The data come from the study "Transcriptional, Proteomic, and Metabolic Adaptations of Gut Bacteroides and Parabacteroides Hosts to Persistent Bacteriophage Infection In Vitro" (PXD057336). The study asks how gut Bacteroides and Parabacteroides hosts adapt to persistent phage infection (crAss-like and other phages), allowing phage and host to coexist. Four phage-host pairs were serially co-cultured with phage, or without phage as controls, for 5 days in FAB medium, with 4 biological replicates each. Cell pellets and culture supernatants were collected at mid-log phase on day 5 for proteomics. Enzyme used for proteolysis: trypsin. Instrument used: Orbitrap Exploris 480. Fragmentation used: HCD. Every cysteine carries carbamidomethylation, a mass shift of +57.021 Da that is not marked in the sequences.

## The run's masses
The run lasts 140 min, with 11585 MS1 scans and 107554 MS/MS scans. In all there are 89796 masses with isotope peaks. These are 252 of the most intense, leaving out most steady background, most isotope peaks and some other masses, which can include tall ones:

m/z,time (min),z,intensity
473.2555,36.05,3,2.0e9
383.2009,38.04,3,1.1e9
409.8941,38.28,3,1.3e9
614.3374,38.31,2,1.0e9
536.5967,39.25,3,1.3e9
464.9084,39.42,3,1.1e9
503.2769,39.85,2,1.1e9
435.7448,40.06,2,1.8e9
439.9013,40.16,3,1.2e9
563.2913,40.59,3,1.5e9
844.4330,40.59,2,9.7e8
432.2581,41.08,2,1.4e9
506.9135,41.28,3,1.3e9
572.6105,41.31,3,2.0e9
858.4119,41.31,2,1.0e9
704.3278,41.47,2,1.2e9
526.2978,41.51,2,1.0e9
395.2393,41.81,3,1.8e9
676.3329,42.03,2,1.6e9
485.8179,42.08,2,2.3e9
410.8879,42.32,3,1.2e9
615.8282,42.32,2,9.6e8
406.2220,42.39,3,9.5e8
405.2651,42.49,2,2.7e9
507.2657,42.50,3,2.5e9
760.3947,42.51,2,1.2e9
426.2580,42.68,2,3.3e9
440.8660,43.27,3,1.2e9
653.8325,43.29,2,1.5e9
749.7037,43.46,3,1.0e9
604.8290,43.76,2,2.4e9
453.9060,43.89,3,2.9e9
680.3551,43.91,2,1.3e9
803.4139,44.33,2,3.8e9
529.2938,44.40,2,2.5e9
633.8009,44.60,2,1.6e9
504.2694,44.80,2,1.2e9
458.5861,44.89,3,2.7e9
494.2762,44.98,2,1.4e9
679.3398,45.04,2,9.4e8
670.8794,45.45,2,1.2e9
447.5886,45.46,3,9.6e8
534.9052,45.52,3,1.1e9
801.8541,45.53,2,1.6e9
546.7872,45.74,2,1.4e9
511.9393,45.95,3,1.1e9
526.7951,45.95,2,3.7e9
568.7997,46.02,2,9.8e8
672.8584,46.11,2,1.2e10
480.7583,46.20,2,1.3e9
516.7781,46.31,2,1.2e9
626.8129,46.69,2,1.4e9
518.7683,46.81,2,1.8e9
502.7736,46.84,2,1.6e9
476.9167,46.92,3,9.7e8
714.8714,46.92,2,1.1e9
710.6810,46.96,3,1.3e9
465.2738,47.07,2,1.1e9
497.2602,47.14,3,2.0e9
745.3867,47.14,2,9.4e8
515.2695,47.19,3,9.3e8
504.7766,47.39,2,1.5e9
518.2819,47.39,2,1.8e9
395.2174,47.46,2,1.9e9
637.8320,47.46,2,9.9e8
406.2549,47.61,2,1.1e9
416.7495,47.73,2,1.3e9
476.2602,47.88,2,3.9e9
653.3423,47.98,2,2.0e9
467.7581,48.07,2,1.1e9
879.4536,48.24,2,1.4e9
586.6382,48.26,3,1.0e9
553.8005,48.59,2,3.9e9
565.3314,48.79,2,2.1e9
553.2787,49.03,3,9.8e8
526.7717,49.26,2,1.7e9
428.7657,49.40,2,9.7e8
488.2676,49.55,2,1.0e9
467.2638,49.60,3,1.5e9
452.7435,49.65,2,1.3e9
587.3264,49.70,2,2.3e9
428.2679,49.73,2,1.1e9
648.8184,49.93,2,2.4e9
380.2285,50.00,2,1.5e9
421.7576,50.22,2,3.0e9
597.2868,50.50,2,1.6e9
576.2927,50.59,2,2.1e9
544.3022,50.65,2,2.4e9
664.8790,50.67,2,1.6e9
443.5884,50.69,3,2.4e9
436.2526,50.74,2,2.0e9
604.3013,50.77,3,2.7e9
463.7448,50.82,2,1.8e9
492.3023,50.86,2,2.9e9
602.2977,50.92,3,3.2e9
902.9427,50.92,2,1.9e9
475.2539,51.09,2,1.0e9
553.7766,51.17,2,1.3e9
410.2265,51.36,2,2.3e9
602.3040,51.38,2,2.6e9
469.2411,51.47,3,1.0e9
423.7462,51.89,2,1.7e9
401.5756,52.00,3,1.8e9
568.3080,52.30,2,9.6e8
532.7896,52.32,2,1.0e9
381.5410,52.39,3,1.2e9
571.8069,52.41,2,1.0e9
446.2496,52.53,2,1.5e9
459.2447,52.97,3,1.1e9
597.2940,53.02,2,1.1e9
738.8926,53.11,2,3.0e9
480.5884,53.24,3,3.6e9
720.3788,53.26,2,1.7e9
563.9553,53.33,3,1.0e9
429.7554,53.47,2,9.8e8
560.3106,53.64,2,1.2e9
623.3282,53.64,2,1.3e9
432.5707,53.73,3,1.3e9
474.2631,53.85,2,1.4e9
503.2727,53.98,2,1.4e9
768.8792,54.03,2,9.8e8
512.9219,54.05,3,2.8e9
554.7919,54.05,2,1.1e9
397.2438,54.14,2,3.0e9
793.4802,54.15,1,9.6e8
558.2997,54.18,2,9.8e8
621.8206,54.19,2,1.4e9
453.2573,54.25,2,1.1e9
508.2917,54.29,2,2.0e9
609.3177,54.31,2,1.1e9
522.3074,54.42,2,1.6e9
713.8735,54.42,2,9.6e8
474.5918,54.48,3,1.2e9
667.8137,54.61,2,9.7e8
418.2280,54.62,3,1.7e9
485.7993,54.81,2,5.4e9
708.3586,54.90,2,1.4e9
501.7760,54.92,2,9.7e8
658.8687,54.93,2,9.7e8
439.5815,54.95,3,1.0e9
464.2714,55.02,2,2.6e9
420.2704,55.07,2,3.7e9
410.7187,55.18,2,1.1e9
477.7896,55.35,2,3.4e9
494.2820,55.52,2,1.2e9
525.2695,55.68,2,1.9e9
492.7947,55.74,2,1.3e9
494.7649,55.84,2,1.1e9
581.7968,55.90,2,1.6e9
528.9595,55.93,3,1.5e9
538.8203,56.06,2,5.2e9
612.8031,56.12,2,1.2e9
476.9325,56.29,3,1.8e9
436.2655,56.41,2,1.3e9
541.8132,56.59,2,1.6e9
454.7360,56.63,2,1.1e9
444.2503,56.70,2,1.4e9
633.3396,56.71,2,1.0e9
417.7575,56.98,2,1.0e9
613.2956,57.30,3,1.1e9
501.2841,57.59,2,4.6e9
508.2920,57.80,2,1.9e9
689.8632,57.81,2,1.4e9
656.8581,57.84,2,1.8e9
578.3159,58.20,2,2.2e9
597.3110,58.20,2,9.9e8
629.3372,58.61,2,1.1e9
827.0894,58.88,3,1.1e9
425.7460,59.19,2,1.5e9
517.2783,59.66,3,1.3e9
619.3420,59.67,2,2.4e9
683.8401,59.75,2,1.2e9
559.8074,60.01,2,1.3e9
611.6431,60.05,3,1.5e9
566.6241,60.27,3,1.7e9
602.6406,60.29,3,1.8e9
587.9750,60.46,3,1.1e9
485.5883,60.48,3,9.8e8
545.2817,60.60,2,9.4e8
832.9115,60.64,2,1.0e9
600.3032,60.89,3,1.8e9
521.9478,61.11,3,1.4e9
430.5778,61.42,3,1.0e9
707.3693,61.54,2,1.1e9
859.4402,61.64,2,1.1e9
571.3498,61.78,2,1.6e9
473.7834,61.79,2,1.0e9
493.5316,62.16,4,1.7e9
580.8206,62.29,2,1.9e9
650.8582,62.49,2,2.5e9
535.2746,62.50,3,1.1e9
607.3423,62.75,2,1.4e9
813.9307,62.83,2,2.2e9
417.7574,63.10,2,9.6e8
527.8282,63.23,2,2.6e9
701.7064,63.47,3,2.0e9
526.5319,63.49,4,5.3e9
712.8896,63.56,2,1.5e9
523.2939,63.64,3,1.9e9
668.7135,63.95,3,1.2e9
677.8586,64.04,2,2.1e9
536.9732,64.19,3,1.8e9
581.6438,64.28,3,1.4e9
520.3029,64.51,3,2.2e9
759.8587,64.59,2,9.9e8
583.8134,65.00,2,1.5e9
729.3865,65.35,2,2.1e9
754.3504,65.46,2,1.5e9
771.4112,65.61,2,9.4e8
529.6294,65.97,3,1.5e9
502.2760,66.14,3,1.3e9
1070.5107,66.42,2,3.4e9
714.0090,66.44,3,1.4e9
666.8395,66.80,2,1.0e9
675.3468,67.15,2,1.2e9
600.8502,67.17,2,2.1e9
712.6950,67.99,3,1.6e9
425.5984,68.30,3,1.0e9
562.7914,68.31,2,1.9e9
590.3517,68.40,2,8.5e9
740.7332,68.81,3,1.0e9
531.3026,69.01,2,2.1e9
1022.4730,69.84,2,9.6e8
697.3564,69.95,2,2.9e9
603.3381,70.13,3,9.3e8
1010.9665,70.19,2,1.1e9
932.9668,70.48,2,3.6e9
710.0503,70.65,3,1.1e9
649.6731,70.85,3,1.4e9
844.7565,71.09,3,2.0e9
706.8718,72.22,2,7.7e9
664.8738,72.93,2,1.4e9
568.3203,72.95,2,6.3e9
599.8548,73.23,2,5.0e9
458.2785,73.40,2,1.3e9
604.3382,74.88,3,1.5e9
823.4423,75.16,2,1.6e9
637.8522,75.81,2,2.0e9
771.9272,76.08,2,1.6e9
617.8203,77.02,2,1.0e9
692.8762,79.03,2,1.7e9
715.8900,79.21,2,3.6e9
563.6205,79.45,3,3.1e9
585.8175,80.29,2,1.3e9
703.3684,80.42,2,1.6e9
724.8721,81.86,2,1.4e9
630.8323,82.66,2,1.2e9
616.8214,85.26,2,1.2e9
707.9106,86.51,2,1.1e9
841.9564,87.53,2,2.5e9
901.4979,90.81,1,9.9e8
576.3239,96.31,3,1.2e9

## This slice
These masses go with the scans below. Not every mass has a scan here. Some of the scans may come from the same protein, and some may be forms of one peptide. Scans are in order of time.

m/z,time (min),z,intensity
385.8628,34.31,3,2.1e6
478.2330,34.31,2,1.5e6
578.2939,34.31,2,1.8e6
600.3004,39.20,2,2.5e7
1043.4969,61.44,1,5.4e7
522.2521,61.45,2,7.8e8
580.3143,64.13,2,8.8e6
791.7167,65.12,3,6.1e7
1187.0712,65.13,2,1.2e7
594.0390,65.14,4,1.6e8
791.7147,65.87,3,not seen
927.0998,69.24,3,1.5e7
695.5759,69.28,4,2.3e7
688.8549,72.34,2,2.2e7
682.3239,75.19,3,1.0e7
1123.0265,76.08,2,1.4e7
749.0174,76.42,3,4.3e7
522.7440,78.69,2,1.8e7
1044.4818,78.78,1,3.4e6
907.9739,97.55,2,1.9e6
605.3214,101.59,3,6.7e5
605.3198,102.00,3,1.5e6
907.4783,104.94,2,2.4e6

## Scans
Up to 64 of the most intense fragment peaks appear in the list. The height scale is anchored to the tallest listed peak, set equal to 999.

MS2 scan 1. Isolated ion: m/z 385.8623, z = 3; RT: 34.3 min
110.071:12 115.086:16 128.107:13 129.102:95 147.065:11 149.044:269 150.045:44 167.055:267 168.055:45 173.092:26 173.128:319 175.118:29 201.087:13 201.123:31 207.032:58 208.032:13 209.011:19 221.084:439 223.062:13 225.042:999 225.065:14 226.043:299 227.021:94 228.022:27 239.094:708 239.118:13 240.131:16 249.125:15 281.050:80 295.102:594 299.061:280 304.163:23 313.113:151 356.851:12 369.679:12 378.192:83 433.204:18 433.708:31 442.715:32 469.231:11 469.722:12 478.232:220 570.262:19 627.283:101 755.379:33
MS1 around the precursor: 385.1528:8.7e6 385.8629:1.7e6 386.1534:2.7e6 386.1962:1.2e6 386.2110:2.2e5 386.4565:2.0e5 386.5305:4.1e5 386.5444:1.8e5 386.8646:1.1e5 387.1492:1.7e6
Interpretation: SIAEKGHEER (99%)
From: Rubrerythrin (DWX27_14390, A0AAQ0RRC4, Bacteroides intestinalis)
What each peak is:
imm(H) 110.071
a2 173.128
y1 175.118
b2 201.123
y2 304.163
y9+++ 356.851
y6-NH3++ 369.679
y6++ 378.192
y3 433.204
y7-H2O++ 433.708
y7++ 442.715
y8-H2O++ 469.231
y8-NH3++ 469.722
y8++ 478.232
y4 570.262
y5 627.283
y6 755.379

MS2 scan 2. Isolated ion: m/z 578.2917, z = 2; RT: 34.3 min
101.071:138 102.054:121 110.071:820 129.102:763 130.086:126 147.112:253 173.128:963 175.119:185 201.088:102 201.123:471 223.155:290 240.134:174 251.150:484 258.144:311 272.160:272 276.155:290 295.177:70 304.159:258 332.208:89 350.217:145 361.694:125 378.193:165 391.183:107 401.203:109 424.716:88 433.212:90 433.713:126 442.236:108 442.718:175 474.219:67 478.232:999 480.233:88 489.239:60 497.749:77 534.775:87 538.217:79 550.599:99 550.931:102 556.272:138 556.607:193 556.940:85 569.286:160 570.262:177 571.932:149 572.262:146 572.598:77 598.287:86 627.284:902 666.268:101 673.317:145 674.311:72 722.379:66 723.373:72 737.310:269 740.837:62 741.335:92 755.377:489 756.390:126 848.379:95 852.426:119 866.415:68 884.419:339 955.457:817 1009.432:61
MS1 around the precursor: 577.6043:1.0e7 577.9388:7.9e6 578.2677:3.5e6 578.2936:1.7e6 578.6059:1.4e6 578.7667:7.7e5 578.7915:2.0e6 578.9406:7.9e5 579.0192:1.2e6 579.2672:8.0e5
The same neutral mass as scan 1, at another charge and at about the same time. Recurring here: that scan's y1, y2, y4, y5, y6, y6++, y7++ and y8++.
Interpretation: SIAEKGHEER (99%)
From: Rubrerythrin (DWX27_14390, A0AAQ0RRC4, Bacteroides intestinalis)
What each peak is:
imm(E) 102.054
imm(H) 110.071
a2 173.128
y1 175.119
internal AE 201.088
b2 201.123
internal EK-H2O 240.134
internal EK 258.144
b3 272.160
y2 304.159
y6++ 378.193
b4 401.203
y7-H2O++ 433.713
y7++ 442.718
y8++ 478.232
y9++ 534.775
prec-H2O++ 569.286
y4 570.262
y5 627.284
b7 723.373
y6 755.377
b8 852.426
y7-H2O 866.415
y7 884.419
y8 955.457

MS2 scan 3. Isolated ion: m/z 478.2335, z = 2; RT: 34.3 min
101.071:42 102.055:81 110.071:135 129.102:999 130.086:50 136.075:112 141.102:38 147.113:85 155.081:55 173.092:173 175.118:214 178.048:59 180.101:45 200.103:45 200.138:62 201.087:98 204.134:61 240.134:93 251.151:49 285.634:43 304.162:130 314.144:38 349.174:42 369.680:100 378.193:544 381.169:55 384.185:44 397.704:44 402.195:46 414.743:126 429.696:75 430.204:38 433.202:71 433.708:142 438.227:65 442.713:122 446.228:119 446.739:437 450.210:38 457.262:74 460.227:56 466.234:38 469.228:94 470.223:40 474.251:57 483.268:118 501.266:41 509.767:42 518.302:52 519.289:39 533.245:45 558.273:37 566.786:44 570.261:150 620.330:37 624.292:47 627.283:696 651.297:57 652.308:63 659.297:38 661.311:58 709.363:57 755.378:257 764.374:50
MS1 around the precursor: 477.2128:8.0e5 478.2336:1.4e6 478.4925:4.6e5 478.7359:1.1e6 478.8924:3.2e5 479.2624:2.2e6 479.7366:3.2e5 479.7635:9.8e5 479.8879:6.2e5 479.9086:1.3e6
Against scan 1, this peptide measures about 200.11 Da lighter. The two peak together, so the shorter may have broken off the longer in the ion source. The peaks in common include scan 1's y1, y2, y3, y4, y5, y6, y6++ and y7++.
Interpretation: AEKGHEER (99%)
From: Rubrerythrin (DWX27_14390, A0AAQ0RRC4, Bacteroides intestinalis)
What each peak is:
imm(E) 102.055
imm(H) 110.071
a2 173.092
y1 175.118
b2 201.087
y4++ 285.634
y2 304.162
y5++ 314.144
y6-NH3++ 369.680
y6++ 378.193
y3 433.202
y7-H2O++ 433.708
y7++ 442.713
prec-H2O++ 469.228
y4 570.261
y5 627.283
b6 652.308
y6 755.378

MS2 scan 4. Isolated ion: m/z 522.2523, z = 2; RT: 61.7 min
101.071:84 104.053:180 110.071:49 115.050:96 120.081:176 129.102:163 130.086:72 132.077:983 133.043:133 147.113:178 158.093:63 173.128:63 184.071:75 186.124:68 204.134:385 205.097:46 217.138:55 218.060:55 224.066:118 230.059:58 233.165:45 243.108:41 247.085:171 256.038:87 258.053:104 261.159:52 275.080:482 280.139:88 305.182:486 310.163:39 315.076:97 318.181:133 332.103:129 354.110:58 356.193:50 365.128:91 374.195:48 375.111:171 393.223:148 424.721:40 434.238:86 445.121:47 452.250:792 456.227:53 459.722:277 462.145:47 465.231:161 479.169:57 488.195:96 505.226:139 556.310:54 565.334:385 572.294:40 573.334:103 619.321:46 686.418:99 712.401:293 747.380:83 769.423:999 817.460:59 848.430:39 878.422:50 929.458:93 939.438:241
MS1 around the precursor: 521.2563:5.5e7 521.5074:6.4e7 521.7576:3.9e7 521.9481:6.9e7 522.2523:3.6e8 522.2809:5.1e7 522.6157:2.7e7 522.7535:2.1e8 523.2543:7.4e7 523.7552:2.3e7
Interpretation: NCGFIFTGK (99%)
From: Rubrerythrin (DWX27_14390, A0AAQ0RRC4, Bacteroides intestinalis)
What each peak is:
imm(F) 120.081
y1-H2O 129.102
y1-NH3 130.086
imm(C(cam)) 133.043
y1 147.113
y2-H2O 186.124
y2 204.134
internal GF 205.097
internal CG 218.060
internal FI-CO 233.165
a2 247.085
b2-NH3 258.053
internal FI 261.159
b2 275.080
y3 305.182
b3-NH3 315.076
internal GFI 318.181
b3 332.103
internal CGF 365.128
y4-H2O 434.238
y4 452.250
y8-H2O++ 456.227
b4-NH3 462.145
y8++ 465.231
b4 479.169
y5 565.334
y6 712.401
y7 769.423
y8 929.458
Apparently also in the isolation window: AAHLPEQMIQNIAK, charge 3, m/z 521.95; its peaks: b3 280.139, b4 393.223, y5 573.334, b6 619.321, y6 686.418, b7 747.380, y7 817.460, b8 878.422

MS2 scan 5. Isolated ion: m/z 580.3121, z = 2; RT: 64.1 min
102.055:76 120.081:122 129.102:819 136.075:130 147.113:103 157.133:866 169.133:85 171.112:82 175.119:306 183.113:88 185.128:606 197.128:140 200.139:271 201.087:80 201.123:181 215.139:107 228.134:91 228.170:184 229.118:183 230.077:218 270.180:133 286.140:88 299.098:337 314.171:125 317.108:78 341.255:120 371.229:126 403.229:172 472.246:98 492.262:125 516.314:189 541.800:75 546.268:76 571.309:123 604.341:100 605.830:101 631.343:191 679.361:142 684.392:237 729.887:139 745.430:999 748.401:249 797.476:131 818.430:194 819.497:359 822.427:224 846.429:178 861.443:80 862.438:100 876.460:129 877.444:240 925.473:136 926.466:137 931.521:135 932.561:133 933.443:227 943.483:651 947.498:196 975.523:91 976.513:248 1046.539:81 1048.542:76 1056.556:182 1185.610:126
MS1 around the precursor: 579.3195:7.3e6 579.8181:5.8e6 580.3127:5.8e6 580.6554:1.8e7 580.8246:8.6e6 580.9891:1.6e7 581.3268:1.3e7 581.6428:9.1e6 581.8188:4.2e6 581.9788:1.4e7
Interpretation: no reliable match
Some peaks fit a peptide that may have been co-isolated: IAEIKEIPTNDLVER, charge 3, m/z 580.66; its peaks: y1 175.119, b2 185.128, b3 314.171, y3 403.229, y4 516.314, y5 631.343, b6 684.392, b7 797.476, y7 846.429, y8 943.483, y10 1185.610

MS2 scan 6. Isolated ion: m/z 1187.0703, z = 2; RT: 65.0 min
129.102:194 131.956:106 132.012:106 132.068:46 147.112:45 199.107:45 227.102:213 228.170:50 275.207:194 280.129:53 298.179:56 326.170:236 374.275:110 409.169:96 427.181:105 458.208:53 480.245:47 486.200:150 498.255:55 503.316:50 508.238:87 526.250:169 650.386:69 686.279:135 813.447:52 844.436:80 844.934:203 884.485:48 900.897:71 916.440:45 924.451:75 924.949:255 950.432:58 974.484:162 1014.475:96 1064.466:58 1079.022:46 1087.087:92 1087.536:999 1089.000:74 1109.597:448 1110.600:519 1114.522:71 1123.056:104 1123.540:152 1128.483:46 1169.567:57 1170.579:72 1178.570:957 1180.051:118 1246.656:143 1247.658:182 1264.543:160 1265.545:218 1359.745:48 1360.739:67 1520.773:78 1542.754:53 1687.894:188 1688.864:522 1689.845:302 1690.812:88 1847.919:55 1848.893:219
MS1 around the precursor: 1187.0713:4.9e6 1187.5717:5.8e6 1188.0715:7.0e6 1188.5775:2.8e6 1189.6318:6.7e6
Interpretation: EAPEVCPACLHPQAYFEVKK (99%)
From: Rubrerythrin (DWX27_14390, A0AAQ0RRC4, Bacteroides intestinalis)
What each peak is:
y1-H2O 129.102
y1 147.112
y2 275.207
b3-H2O 280.129
internal PEV 326.170
y3 374.275
b4-H2O 409.169
b4 427.181
internal PEVC 486.200
a5 498.255
y4 503.316
b5-H2O 508.238
b5 526.250
y5 650.386
b6 686.279
y6 813.447
y14++ 844.436
y7 884.485
y15++ 924.451
y9 1109.597
y9 isotope 1110.600
y10 1246.656
y10 isotope 1247.658
b11 1264.543
b11 isotope 1265.545
y11 1359.745
y11 isotope 1360.739

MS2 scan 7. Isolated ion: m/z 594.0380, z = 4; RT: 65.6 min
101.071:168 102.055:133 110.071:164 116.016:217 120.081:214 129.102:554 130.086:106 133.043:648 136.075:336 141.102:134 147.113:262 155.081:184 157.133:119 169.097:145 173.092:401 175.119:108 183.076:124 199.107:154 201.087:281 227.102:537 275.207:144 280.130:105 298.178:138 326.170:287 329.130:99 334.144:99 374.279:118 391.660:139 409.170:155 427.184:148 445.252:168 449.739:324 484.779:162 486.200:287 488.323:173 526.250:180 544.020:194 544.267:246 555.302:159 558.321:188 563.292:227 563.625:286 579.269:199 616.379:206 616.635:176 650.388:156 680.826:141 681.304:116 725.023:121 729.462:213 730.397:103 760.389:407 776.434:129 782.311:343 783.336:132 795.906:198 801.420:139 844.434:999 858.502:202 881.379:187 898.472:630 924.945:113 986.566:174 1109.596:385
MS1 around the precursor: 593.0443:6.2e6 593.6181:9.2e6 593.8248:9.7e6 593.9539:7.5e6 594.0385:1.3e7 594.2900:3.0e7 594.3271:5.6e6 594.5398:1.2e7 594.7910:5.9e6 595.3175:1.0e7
Same neutral mass as scan 6, in a different charge state. Recurring here: scan 6's b4, b5, y1, y2, y3, y5, y9 and y14++.
Interpretation: EAPEVCPACLHPQAYFEVKK (99%)
From: Rubrerythrin (DWX27_14390, A0AAQ0RRC4, Bacteroides intestinalis)
What each peak is:
imm(Q) 101.071
a1 102.055
imm(H) 110.071
imm(F) 120.081
y1-H2O 129.102
y1-NH3 130.086
imm(C(cam)) 133.043
imm(Y) 136.075
internal AP-CO 141.102
y1 147.113
internal AP 169.097
a2 173.092
b2-H2O 183.076
internal PE-CO 199.107
b2 201.087
internal PE 227.102
y2 275.207
b3-H2O 280.130
internal PEV 326.170
internal CPA 329.130
y3 374.279
b4-H2O 409.170
b4 427.184
internal PEVC 486.200
b5 526.250
y18++++ 544.020
y18++++ isotope 544.267
y9++ 555.302
y14+++ 563.292
y14+++ isotope 563.625
internal PACLH 579.269
y15+++ 616.635
y5 650.388
b12++ 681.304
y18+++ 725.023
y12++ 760.389
b7 783.336
y13++ 795.906
y14++ 844.434
y9 1109.596
Apparently also in the isolation window: HLGPDM[+15.9949]DVPAGDIGVGGR, charge 3, m/z 593.62; its peaks: y1 175.119, y5 445.252, b7 782.311, y9 801.420, b8 881.379, y10 898.472

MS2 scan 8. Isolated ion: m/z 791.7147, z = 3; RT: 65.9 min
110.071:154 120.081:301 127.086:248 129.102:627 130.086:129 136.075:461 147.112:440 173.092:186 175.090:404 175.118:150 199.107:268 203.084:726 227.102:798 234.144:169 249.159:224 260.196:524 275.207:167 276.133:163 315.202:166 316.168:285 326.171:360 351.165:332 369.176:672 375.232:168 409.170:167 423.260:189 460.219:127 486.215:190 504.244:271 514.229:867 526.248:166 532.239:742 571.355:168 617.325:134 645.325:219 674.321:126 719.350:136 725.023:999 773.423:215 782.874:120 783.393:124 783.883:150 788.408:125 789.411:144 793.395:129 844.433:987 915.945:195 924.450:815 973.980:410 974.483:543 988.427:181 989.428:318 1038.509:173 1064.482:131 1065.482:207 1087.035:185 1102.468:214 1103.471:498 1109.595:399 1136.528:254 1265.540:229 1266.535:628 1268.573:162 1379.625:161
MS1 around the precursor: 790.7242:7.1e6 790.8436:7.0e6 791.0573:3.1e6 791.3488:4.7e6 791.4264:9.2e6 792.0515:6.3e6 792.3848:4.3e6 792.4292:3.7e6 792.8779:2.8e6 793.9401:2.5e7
The same neutral mass as scan 7, in a different charge state and at about the same time. Recurring here: that scan's b5, y1, y2, y9, y14++ and y18+++.
Interpretation: EAPEVCPACLHPQAYFEVKK (90%)
From: Rubrerythrin (DWX27_14390, A0AAQ0RRC4, Bacteroides intestinalis)
What each peak is:
imm(H) 110.071
imm(F) 120.081
y1-H2O 129.102
y1-NH3 130.086
imm(Y) 136.075
y1 147.112
a2 173.092
y2 275.207
internal PEV 326.171
b4-H2O 409.170
internal PQAY 460.219
b5 526.248
y18+++ 725.023
y14++ 844.433
y15-NH3++ 915.945
y15++ 924.450
y16++ 973.980
y16++ isotope 974.483
y17++ 1038.509
y18++ 1087.035
y9 1109.595

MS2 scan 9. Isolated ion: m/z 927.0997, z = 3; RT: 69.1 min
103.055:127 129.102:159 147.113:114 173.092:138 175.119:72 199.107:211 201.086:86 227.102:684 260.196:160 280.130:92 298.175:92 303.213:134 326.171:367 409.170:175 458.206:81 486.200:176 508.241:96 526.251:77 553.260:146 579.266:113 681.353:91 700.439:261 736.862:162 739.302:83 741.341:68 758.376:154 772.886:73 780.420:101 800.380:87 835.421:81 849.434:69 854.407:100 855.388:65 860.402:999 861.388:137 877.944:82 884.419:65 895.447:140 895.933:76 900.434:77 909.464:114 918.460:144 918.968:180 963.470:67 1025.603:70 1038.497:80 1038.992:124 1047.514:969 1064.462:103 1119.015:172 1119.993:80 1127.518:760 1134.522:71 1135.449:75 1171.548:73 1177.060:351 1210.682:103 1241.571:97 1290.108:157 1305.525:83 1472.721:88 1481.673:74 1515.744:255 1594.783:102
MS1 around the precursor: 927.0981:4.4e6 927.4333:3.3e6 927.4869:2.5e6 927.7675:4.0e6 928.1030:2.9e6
Compared with scan 6, the neutral mass is about 406.15 Da heavier. Shared peaks include that scan's b5. Shifted by that mass: scan 6's y1 to 553.260 (y4 here), y2 to 681.353 (y5 here), y3 to 780.420 (y6 here), y4 to 909.464 (y7 here), y9 to 1515.744 (y12 here).
Interpretation: EAPEVCPACLHPQAYFEVKKENY (99%)
From: Rubrerythrin (DWX27_14390, A0AAQ0RRC4, Bacteroides intestinalis)
What each peak is:
a2 173.092
internal PE-CO 199.107
b2 201.086
internal PE 227.102
b3-H2O 280.130
internal PEV 326.171
b4-H2O 409.170
internal PEVC 486.200
b5-H2O 508.241
b5 526.251
y4 553.260
internal PACLH 579.266
y5 681.353
y12++ 758.376
y6 780.420
y21+++ 860.402
y7 909.464
y15++ 963.470
y17-H2O++ 1038.497
y17-NH3++ 1038.992
y17++ 1047.514
y18-NH3++ 1119.015
y18++ 1127.518
y19++ 1177.060
y20++ 1241.571
y21++ 1290.108
y12 1515.744

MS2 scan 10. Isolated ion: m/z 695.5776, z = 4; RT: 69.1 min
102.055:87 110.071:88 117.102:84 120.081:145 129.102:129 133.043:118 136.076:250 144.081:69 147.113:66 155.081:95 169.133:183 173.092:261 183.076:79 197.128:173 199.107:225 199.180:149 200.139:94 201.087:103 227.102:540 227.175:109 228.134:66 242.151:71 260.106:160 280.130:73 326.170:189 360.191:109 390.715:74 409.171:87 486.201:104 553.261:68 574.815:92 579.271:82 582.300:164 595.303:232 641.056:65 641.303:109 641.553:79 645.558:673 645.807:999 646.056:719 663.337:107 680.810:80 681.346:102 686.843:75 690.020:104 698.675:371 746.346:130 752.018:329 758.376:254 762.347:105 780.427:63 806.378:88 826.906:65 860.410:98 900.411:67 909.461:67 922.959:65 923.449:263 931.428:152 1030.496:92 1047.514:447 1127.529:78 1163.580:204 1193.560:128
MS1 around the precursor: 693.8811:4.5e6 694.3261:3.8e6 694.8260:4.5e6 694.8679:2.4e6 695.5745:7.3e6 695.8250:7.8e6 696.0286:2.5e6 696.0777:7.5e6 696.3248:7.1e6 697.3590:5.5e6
The same neutral mass as scan 9, in a different charge state and at about the same time. Shared peaks include scan 9's b2, y4, y6, y7, y12++, y17++, y18++ and y21+++.
Interpretation: EAPEVCPACLHPQAYFEVKKENY (90%)
From: Rubrerythrin (DWX27_14390, A0AAQ0RRC4, Bacteroides intestinalis)
What each peak is:
a1 102.055
imm(H) 110.071
imm(F) 120.081
imm(C(cam)) 133.043
imm(Y) 136.076
a2 173.092
b2-H2O 183.076
b2 201.087
b3-H2O 280.130
internal PEV 326.170
y6++ 390.715
b4-H2O 409.171
internal PEVC 486.201
y4 553.261
internal PACLH 579.271
y21++++ 645.558
y21++++ isotope 645.807
y21++++ 2nd isotope 646.056
y17+++ 698.675
y18+++ 752.018
y12++ 758.376
y6 780.427
y13++ 826.906
y21+++ 860.410
y7 909.461
y17++ 1047.514
y18++ 1127.529

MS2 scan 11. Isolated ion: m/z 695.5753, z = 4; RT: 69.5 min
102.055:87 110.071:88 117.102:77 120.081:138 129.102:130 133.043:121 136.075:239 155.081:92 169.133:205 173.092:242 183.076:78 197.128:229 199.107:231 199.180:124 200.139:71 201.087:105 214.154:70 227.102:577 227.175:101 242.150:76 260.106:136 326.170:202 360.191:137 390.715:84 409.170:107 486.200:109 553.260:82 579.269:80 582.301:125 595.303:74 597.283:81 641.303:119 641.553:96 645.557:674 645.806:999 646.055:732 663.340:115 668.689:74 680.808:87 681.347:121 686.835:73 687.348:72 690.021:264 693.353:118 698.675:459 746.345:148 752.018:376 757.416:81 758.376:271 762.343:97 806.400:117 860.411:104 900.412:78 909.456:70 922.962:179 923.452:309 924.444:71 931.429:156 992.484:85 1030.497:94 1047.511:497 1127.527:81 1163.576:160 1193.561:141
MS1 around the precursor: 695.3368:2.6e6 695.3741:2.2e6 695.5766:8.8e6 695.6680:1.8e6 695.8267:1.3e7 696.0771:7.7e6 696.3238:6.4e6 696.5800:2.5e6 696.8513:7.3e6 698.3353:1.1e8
Same neutral mass as scan 9, in a different charge state and at about the same time. The peaks in common include that scan's b2, y4, y12++, y17++, y18++ and y21+++.
Interpretation: EAPEVCPACLHPQAYFEVKKENY (90%)
From: Rubrerythrin (DWX27_14390, A0AAQ0RRC4, Bacteroides intestinalis)
What each peak is:
a1 102.055
imm(H) 110.071
imm(F) 120.081
imm(C(cam)) 133.043
imm(Y) 136.075
a2 173.092
b2-H2O 183.076
b2 201.087
internal PEV 326.170
y6++ 390.715
b4-H2O 409.170
internal PEVC 486.200
y4 553.260
internal PACLH 579.269
y21++++ 645.557
y21++++ isotope 645.806
y21++++ 2nd isotope 646.055
y5-H2O 663.340
y17+++ 698.675
y18+++ 752.018
y12++ 758.376
y21+++ 860.411
y17++ 1047.511
y18++ 1127.527

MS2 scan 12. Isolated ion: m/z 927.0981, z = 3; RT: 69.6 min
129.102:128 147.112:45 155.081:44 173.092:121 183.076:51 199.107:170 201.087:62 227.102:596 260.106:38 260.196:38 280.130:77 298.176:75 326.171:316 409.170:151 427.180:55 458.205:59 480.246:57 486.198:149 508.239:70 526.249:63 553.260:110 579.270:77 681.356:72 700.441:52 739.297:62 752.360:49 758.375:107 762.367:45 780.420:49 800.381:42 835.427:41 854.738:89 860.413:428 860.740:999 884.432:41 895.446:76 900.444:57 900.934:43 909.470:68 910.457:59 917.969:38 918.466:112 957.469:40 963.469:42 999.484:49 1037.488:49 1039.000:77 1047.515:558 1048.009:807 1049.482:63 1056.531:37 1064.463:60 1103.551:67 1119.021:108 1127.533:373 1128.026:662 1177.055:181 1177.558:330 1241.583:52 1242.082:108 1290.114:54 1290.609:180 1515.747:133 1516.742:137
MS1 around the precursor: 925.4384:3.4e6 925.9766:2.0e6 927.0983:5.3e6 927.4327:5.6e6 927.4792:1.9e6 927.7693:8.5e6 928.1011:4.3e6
The same neutral mass as scan 11, at another charge and at about the same time. Recurring here: scan 11's b2, y4, y12++, y17++ and y18++.
Interpretation: EAPEVCPACLHPQAYFEVKKENY (99%)
From: Rubrerythrin (DWX27_14390, A0AAQ0RRC4, Bacteroides intestinalis)
What each peak is:
a2 173.092
b2-H2O 183.076
b2 201.087
b3-H2O 280.130
internal PEV 326.171
b4-H2O 409.170
b4 427.180
internal PEVC 486.198
b5-H2O 508.239
b5 526.249
y4 553.260
internal PACLH 579.270
y5 681.356
y12++ 758.375
y6 780.420
y7 909.470
y15++ 963.469
y17-NH3++ 1039.000
y17++ 1047.515
y17++ isotope 1048.009
y8 1056.531
y18-NH3++ 1119.021
y18++ 1127.533
y18++ isotope 1128.026
y19++ 1177.055
y19++ isotope 1177.558
y20++ 1241.583
y20++ isotope 1242.082
y21++ 1290.114
b22-H2O++ 1290.609
y12 1515.747
y12 isotope 1516.742

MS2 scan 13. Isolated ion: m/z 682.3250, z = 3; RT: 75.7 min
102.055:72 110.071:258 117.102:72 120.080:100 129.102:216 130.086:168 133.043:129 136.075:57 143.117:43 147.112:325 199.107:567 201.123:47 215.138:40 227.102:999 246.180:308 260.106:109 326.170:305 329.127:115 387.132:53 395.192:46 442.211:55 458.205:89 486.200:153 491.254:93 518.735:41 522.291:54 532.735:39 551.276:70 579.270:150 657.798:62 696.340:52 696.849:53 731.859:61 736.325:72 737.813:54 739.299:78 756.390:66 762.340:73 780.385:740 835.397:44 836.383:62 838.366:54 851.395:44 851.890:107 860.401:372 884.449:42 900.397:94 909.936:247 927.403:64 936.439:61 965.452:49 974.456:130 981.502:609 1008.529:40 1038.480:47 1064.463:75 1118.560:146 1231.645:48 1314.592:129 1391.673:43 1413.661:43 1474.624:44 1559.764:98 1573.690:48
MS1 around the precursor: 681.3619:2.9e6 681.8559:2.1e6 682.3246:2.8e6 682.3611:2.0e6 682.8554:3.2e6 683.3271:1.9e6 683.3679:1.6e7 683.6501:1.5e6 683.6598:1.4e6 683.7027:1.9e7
Interpretation: PEVCPACLHPQAYFEVK (99%)
From: Rubrerythrin (DWX27_14390, A0AAQ0RRC4, Bacteroides intestinalis)
What each peak is:
imm(E) 102.055
imm(H) 110.071
imm(F) 120.080
y1-H2O 129.102
y1-NH3 130.086
imm(C(cam)) 133.043
imm(Y) 136.075
y1 147.112
a2 199.107
b2 227.102
y2 246.180
internal VC 260.106
b3 326.170
internal CPA 329.127
internal PACL 442.211
a4 458.205
b4 486.200
y8++ 491.254
y4 522.291
b9++ 532.735
y9-NH3++ 551.276
internal PACLH 579.270
y11++ 696.340
y12++ 731.859
internal PQAYFE 736.325
y6 756.390
b13++ 762.340
y13++ 780.385
y14-H2O++ 851.395
y14-NH3++ 851.890
y14++ 860.401
y7 884.449
b15++ 900.397
y15++ 909.936
b8 927.403
y16-H2O++ 965.452
y16++ 974.456
y8 981.502
b9 1064.463
y9 1118.560
y10 1231.645
y11 1391.673
y13 1559.764

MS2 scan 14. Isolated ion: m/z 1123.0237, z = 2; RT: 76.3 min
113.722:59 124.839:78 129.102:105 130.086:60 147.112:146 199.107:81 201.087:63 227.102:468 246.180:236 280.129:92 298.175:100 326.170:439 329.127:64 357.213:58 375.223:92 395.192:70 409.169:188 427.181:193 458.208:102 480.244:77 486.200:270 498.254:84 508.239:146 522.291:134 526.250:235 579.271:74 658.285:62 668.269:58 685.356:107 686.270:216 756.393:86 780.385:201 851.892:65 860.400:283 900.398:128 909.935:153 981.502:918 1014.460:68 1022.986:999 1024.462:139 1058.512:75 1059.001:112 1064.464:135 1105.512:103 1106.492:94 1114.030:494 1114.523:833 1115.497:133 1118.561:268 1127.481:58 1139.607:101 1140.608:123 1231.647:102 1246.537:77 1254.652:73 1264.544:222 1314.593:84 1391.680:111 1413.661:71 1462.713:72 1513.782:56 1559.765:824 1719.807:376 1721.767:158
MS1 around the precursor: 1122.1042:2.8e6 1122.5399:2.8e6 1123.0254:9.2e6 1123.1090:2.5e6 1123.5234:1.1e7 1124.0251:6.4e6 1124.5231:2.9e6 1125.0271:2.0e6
Against scan 8, this peptide measures about 128.09 Da lighter. Shared peaks include scan 8's b5 and y1. Moved by the same mass, divided by the ion's charge: scan 8's y9 to 981.502 (y8 here), y14++ to 780.385 (y13++ here), y15++ to 860.400 (y14++ here), y16++ to 909.935 (y15++ here), y18++ to 1022.986 (y17++ here).
Interpretation: EAPEVCPACLHPQAYFEVK (99%)
From: Rubrerythrin (DWX27_14390, A0AAQ0RRC4, Bacteroides intestinalis)
What each peak is:
y1-H2O 129.102
y1-NH3 130.086
y1 147.112
internal PE-CO 199.107
b2 201.087
internal PE 227.102
y2 246.180
b3-H2O 280.129
internal PEV 326.170
internal CPA 329.127
y3-H2O 357.213
y3 375.223
b4-H2O 409.169
b4 427.181
internal PEVC 486.200
a5 498.254
b5-H2O 508.239
y4 522.291
b5 526.250
internal PACLH 579.271
b6-H2O 668.269
y5 685.356
y6 756.393
y13++ 780.385
y14-NH3++ 851.892
y14++ 860.400
y15++ 909.935
y8 981.502
y17-NH3++ 1014.460
y17++ 1022.986
y9 1118.561
b10 1127.481
y10 1231.647
b11-H2O 1246.537
b11 1264.544
y11 1391.680
y12 1462.713
y13 1559.765
y14 1719.807

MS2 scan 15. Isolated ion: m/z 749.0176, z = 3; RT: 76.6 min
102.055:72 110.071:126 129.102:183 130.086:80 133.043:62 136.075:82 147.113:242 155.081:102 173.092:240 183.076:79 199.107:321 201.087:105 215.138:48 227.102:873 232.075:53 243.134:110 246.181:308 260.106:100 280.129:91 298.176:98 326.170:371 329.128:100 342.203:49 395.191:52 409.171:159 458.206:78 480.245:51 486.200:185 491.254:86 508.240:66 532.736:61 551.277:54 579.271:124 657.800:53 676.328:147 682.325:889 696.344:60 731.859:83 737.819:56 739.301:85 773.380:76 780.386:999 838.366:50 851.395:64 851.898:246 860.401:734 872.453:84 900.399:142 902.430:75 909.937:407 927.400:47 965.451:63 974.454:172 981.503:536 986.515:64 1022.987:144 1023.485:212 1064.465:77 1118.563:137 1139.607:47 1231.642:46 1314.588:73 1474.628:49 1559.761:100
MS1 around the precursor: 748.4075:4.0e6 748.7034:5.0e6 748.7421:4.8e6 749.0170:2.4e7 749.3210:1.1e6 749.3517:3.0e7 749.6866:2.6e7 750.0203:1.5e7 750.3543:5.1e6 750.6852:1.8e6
Same neutral mass as scan 14, in a different charge state and at about the same time. Shared peaks include scan 14's y8, y9, y10, y13, y13++, y14++, y15++ and y17++.
Interpretation: EAPEVCPACLHPQAYFEVK (99%)
From: Rubrerythrin (DWX27_14390, A0AAQ0RRC4, Bacteroides intestinalis)
What each peak is:
a1 102.055
imm(H) 110.071
y1-H2O 129.102
y1-NH3 130.086
imm(C(cam)) 133.043
imm(Y) 136.075
y1 147.113
a2 173.092
b2-H2O 183.076
internal PE-CO 199.107
b2 201.087
internal PE 227.102
internal AC 232.075
y2 246.181
internal VC 260.106
b3-H2O 280.129
internal PEV 326.170
internal CPA 329.128
b4-H2O 409.171
internal PEVC 486.200
y8++ 491.254
b5-H2O 508.240
internal PACLH 579.271
y17+++ 682.325
y11++ 696.344
y12++ 731.859
y13++ 780.386
y14-H2O++ 851.395
y14++ 860.401
y15++ 909.937
b16-NH3++ 927.400
y16-H2O++ 965.451
y16++ 974.454
y8 981.503
y17++ 1022.987
y17++ isotope 1023.485
y9 1118.563
y10 1231.642
y13 1559.761

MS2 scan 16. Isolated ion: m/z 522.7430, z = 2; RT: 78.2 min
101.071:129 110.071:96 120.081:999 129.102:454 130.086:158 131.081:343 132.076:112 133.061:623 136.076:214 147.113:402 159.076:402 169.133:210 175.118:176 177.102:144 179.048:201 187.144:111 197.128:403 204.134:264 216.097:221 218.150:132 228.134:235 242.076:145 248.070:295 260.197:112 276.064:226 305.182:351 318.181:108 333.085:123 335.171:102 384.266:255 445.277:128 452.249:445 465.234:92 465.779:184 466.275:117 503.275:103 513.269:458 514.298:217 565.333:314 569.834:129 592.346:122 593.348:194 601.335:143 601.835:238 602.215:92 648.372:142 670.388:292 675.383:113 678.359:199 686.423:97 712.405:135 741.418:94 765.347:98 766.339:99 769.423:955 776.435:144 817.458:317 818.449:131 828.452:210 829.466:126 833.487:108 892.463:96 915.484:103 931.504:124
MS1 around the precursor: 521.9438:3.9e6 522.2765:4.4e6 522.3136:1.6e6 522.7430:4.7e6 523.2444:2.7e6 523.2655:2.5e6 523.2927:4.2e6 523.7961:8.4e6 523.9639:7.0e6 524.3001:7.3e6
Against scan 4, this peptide measures about 0.98 Da heavier. The peaks in common include that scan's y1, y2, y3, y4, y5, y6, y7 and y8++. Moved by the same mass: that scan's b2 to 276.064, b3 to 333.085.
Interpretation: N[+0.9840]CGFIFTGK (99%)
From: Rubrerythrin (DWX27_14390, A0AAQ0RRC4, Bacteroides intestinalis)
What each peak is:
imm(F) 120.081
y1-H2O 129.102
y1-NH3 130.086
y1 147.113
y2 204.134
a2 248.070
b2 276.064
y3 305.182
internal GFI 318.181
b3 333.085
y4 452.249
y8++ 465.234
y5 565.333
y6 712.405
y7 769.423

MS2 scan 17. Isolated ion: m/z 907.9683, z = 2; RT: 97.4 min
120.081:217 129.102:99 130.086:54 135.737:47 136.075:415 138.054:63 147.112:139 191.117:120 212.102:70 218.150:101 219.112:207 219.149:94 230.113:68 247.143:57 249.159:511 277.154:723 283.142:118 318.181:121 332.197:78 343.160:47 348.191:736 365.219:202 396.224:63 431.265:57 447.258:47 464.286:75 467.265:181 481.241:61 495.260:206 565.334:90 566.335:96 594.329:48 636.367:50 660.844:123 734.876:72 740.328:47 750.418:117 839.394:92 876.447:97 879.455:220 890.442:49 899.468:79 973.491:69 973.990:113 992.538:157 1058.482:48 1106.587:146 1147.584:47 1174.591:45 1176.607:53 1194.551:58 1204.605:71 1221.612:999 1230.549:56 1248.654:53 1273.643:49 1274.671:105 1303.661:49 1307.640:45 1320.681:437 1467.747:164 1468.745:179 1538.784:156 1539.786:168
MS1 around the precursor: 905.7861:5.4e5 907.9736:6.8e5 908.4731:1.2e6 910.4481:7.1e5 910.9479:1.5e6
Interpretation: YLAFVN[+0.9840]NIENATVFAK (95%); else YLAFVNN[+0.9840]IENATVFAK (5%)
Too few site-determining ions to place the modification firmly.
From: Rubrerythrin (DWX27_14390, A0AAQ0RRC4, Bacteroides intestinalis)
What each peak is for the leading candidate:
imm(F) 120.081
y1-H2O 129.102
y1-NH3 130.086
imm(Y) 136.075
y1 147.112
internal AF-CO 191.117
y2 218.150
internal AF 219.112
internal FV-CO 219.149
internal FV 247.143
a2 249.159
b2 277.154
internal AFV 318.181
internal LAF 332.197
internal N[+0.9840]NI 343.160
b3 348.191
y3 365.219
internal LAFV 431.265
y4-NH3 447.258
y4 464.286
a4 467.265
b4 495.260
y5 565.334
a5 566.335
b5 594.329
y6 636.367
y12++ 660.844
y7 750.418
y8 879.455
y9 992.538
y10 1106.587
y11 1221.612
y12-NH3 1303.661
y12 1320.681
y13 1467.747
y13 isotope 1468.745
y14 1538.784
y14 isotope 1539.786

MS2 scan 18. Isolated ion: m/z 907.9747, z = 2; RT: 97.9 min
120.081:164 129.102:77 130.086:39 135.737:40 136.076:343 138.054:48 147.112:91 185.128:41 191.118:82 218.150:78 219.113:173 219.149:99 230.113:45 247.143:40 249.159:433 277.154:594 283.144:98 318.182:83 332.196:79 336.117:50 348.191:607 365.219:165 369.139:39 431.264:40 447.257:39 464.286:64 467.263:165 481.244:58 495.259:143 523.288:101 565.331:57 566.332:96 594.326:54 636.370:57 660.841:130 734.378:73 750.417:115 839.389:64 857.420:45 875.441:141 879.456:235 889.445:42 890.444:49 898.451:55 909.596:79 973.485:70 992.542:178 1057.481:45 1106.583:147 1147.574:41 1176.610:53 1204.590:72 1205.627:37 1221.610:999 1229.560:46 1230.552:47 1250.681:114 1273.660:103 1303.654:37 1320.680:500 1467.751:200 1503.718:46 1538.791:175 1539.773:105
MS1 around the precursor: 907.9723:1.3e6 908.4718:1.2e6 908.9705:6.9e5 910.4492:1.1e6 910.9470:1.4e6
Same precursor as scan 17 and at about the same time. Recurring here: scan 17's y8, y9, y10, y11, y12, y12++, y13 and y14.
Interpretation: YLAFVN[+0.9840]NIENATVFAK (95%)
From: Rubrerythrin (DWX27_14390, A0AAQ0RRC4, Bacteroides intestinalis)
What each peak is:
imm(F) 120.081
y1-H2O 129.102
y1-NH3 130.086
imm(Y) 136.076
y1 147.112
internal LA 185.128
internal AF-CO 191.118
y2 218.150
internal AF 219.113
internal FV-CO 219.149
internal FV 247.143
a2 249.159
b2 277.154
internal AFV 318.182
internal LAF 332.196
b3 348.191
y3 365.219
internal LAFV 431.264
y4-NH3 447.257
y4 464.286
a4 467.263
b4 495.259
y5 565.331
a5 566.332
b5 594.326
y6 636.370
y12++ 660.841
y13++ 734.378
y7 750.417
y8 879.456
y9 992.542
y10 1106.583
y11-NH3 1204.590
y11 1221.610
y12-NH3 1303.654
y12 1320.680
y13 1467.751
y14 1538.791

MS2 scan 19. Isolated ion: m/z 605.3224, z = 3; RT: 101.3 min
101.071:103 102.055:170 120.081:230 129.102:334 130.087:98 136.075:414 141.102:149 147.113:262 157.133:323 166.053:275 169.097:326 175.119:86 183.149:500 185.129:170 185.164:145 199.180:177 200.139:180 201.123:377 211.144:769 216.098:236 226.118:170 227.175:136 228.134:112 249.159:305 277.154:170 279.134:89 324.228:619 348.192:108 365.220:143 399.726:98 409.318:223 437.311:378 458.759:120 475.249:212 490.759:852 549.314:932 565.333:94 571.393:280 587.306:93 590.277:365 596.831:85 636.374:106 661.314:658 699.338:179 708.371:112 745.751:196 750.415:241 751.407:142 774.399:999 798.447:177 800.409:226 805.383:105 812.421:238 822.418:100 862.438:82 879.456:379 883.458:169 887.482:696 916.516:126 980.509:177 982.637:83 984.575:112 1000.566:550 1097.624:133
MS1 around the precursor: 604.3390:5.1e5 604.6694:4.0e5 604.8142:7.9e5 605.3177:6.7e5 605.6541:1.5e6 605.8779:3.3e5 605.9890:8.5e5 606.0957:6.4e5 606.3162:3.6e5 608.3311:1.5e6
Against scan 17, the neutral mass is about 0.98 Da lighter. Shared peaks include scan 17's b2, b3, y1, y3, y5, y6, y7 and y8.
Interpretation: YLAFVNNIENATVFAK (99%)
From: Rubrerythrin (DWX27_14390, A0AAQ0RRC4, Bacteroides intestinalis)
What each peak is:
imm(E) 102.055
imm(F) 120.081
y1-H2O 129.102
y1-NH3 130.087
imm(Y) 136.075
y1 147.113
y2-H2O 200.139
y2-NH3 201.123
a2 249.159
b2 277.154
b3 348.192
y3 365.220
y5 565.333
y6 636.374
b6 708.371
y7 750.415
b7-NH3 805.383
b7 822.418
y8-NH3 862.438
y8 879.456

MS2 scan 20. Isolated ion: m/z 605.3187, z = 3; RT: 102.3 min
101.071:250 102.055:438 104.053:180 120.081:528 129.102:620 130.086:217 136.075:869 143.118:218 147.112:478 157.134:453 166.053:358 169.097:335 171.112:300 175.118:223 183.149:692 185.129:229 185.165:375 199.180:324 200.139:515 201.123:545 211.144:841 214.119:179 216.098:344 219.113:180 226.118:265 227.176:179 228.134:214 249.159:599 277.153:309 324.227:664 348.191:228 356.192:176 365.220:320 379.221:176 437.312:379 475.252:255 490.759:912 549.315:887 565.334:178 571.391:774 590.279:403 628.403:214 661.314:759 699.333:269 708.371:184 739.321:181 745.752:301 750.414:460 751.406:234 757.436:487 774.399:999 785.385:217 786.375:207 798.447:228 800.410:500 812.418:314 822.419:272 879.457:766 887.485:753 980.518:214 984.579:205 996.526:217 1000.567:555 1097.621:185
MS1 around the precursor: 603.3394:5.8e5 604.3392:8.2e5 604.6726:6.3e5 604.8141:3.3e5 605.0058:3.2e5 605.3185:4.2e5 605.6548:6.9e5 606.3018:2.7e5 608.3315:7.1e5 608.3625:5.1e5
The same precursor as scan 19. Recurring here: that scan's b3, b6, b7, y1, y3, y5, y7 and y8.
Interpretation: YLAFVNNIENATVFAK (99%)
From: Rubrerythrin (DWX27_14390, A0AAQ0RRC4, Bacteroides intestinalis)
What each peak is:
imm(E) 102.055
imm(F) 120.081
y1-H2O 129.102
y1-NH3 130.086
imm(Y) 136.075
y1 147.112
y2-H2O 200.139
y2-NH3 201.123
a2 249.159
b2 277.153
b3 348.191
y3 365.220
y5 565.334
b6 708.371
y7 750.414
b7 822.419
y8 879.457

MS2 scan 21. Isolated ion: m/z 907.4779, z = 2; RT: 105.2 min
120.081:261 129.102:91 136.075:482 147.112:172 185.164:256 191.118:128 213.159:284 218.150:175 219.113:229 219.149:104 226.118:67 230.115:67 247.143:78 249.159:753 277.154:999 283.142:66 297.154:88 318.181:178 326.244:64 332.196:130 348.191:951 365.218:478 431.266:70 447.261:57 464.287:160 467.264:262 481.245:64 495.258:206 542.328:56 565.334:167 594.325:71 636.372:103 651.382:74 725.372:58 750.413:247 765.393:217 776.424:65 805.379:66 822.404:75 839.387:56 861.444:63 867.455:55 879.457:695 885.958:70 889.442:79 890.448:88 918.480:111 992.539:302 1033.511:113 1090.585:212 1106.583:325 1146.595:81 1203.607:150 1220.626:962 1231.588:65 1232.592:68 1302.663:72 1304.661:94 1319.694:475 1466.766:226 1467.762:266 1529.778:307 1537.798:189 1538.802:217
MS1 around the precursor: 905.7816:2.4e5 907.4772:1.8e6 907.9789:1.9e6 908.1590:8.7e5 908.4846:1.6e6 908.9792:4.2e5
The same neutral mass as scan 19, in a different charge state, but 4 min later. The peaks in common include scan 19's b2, b3, y1, y3, y5, y6, y7 and y8.
Interpretation: YLAFVNNIENATVFAK (99%)
From: Rubrerythrin (DWX27_14390, A0AAQ0RRC4, Bacteroides intestinalis)
What each peak is:
imm(F) 120.081
y1-H2O 129.102
imm(Y) 136.075
y1 147.112
internal AF-CO 191.118
y2 218.150
internal AF 219.113
internal FV-CO 219.149
internal FV 247.143
a2 249.159
b2 277.154
internal AFV 318.181
internal LAF 332.196
b3 348.191
y3 365.218
internal LAFV 431.266
y4-NH3 447.261
y4 464.287
a4 467.264
b4 495.258
y5 565.334
b5 594.325
y6 636.372
y13-NH3++ 725.372
y7 750.413
b7-NH3 805.379
y8-H2O 861.444
y8 879.457
y9 992.539
y10 1106.583
y11-NH3 1203.607
y11 1220.626
b11-NH3 1232.592
y12-NH3 1302.663
y12 1319.694
y13 1466.766
y13 isotope 1467.762
y14 1537.798
y14 isotope 1538.802
Apparently also in the isolation window: LVLTDPAQLAGLPQSAIDAAAETAKEK, charge 3, m/z 907.83; its peaks: b2 213.159, b3 326.244, y10 1033.511, y11 1146.595, y13 1304.661, y15 1529.778

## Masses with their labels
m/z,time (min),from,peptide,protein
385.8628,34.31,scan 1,SIAEKGHEER,Rubrerythrin (A0AAQ0RRC4)
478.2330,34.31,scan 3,AEKGHEER,Rubrerythrin (A0AAQ0RRC4)
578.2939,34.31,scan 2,SIAEKGHEER,Rubrerythrin (A0AAQ0RRC4)
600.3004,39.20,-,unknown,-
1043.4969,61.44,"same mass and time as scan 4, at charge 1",NCGFIFTGK,Rubrerythrin (A0AAQ0RRC4)
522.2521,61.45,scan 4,NCGFIFTGK,Rubrerythrin (A0AAQ0RRC4)
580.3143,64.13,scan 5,unknown,-
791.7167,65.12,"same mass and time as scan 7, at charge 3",EAPEVCPACLHPQAYFEVKK,Rubrerythrin (A0AAQ0RRC4)
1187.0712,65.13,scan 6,EAPEVCPACLHPQAYFEVKK,Rubrerythrin (A0AAQ0RRC4)
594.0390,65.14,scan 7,EAPEVCPACLHPQAYFEVKK,Rubrerythrin (A0AAQ0RRC4)
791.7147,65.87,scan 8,EAPEVCPACLHPQAYFEVKK,Rubrerythrin (A0AAQ0RRC4)
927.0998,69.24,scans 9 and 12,EAPEVCPACLHPQAYFEVKKENY,Rubrerythrin (A0AAQ0RRC4)
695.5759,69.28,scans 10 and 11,EAPEVCPACLHPQAYFEVKKENY,Rubrerythrin (A0AAQ0RRC4)
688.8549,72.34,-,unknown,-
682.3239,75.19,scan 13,PEVCPACLHPQAYFEVK,Rubrerythrin (A0AAQ0RRC4)
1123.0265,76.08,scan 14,EAPEVCPACLHPQAYFEVK,Rubrerythrin (A0AAQ0RRC4)
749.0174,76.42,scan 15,EAPEVCPACLHPQAYFEVK,Rubrerythrin (A0AAQ0RRC4)
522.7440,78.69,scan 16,N[+0.9840]CGFIFTGK,Rubrerythrin (A0AAQ0RRC4)
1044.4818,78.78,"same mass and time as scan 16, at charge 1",N[+0.9840]CGFIFTGK,Rubrerythrin (A0AAQ0RRC4)
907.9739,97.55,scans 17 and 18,YLAFVN[+0.9840]NIENATVFAK,Rubrerythrin (A0AAQ0RRC4)
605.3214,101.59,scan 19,YLAFVNNIENATVFAK,Rubrerythrin (A0AAQ0RRC4)
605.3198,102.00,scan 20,YLAFVNNIENATVFAK,Rubrerythrin (A0AAQ0RRC4)
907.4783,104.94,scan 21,YLAFVNNIENATVFAK,Rubrerythrin (A0AAQ0RRC4)

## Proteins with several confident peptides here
- Scans 1, 2, 3, 4, 6, 7, 8, 9, 10, 11, 12, 13, 14, 15, 16, 17, 18, 19, 20 and 21: 8 peptides of Rubrerythrin (DWX27_14390, A0AAQ0RRC4, Bacteroides intestinalis). These scans cover residues 126-151 and 161-192 of its 192 residues.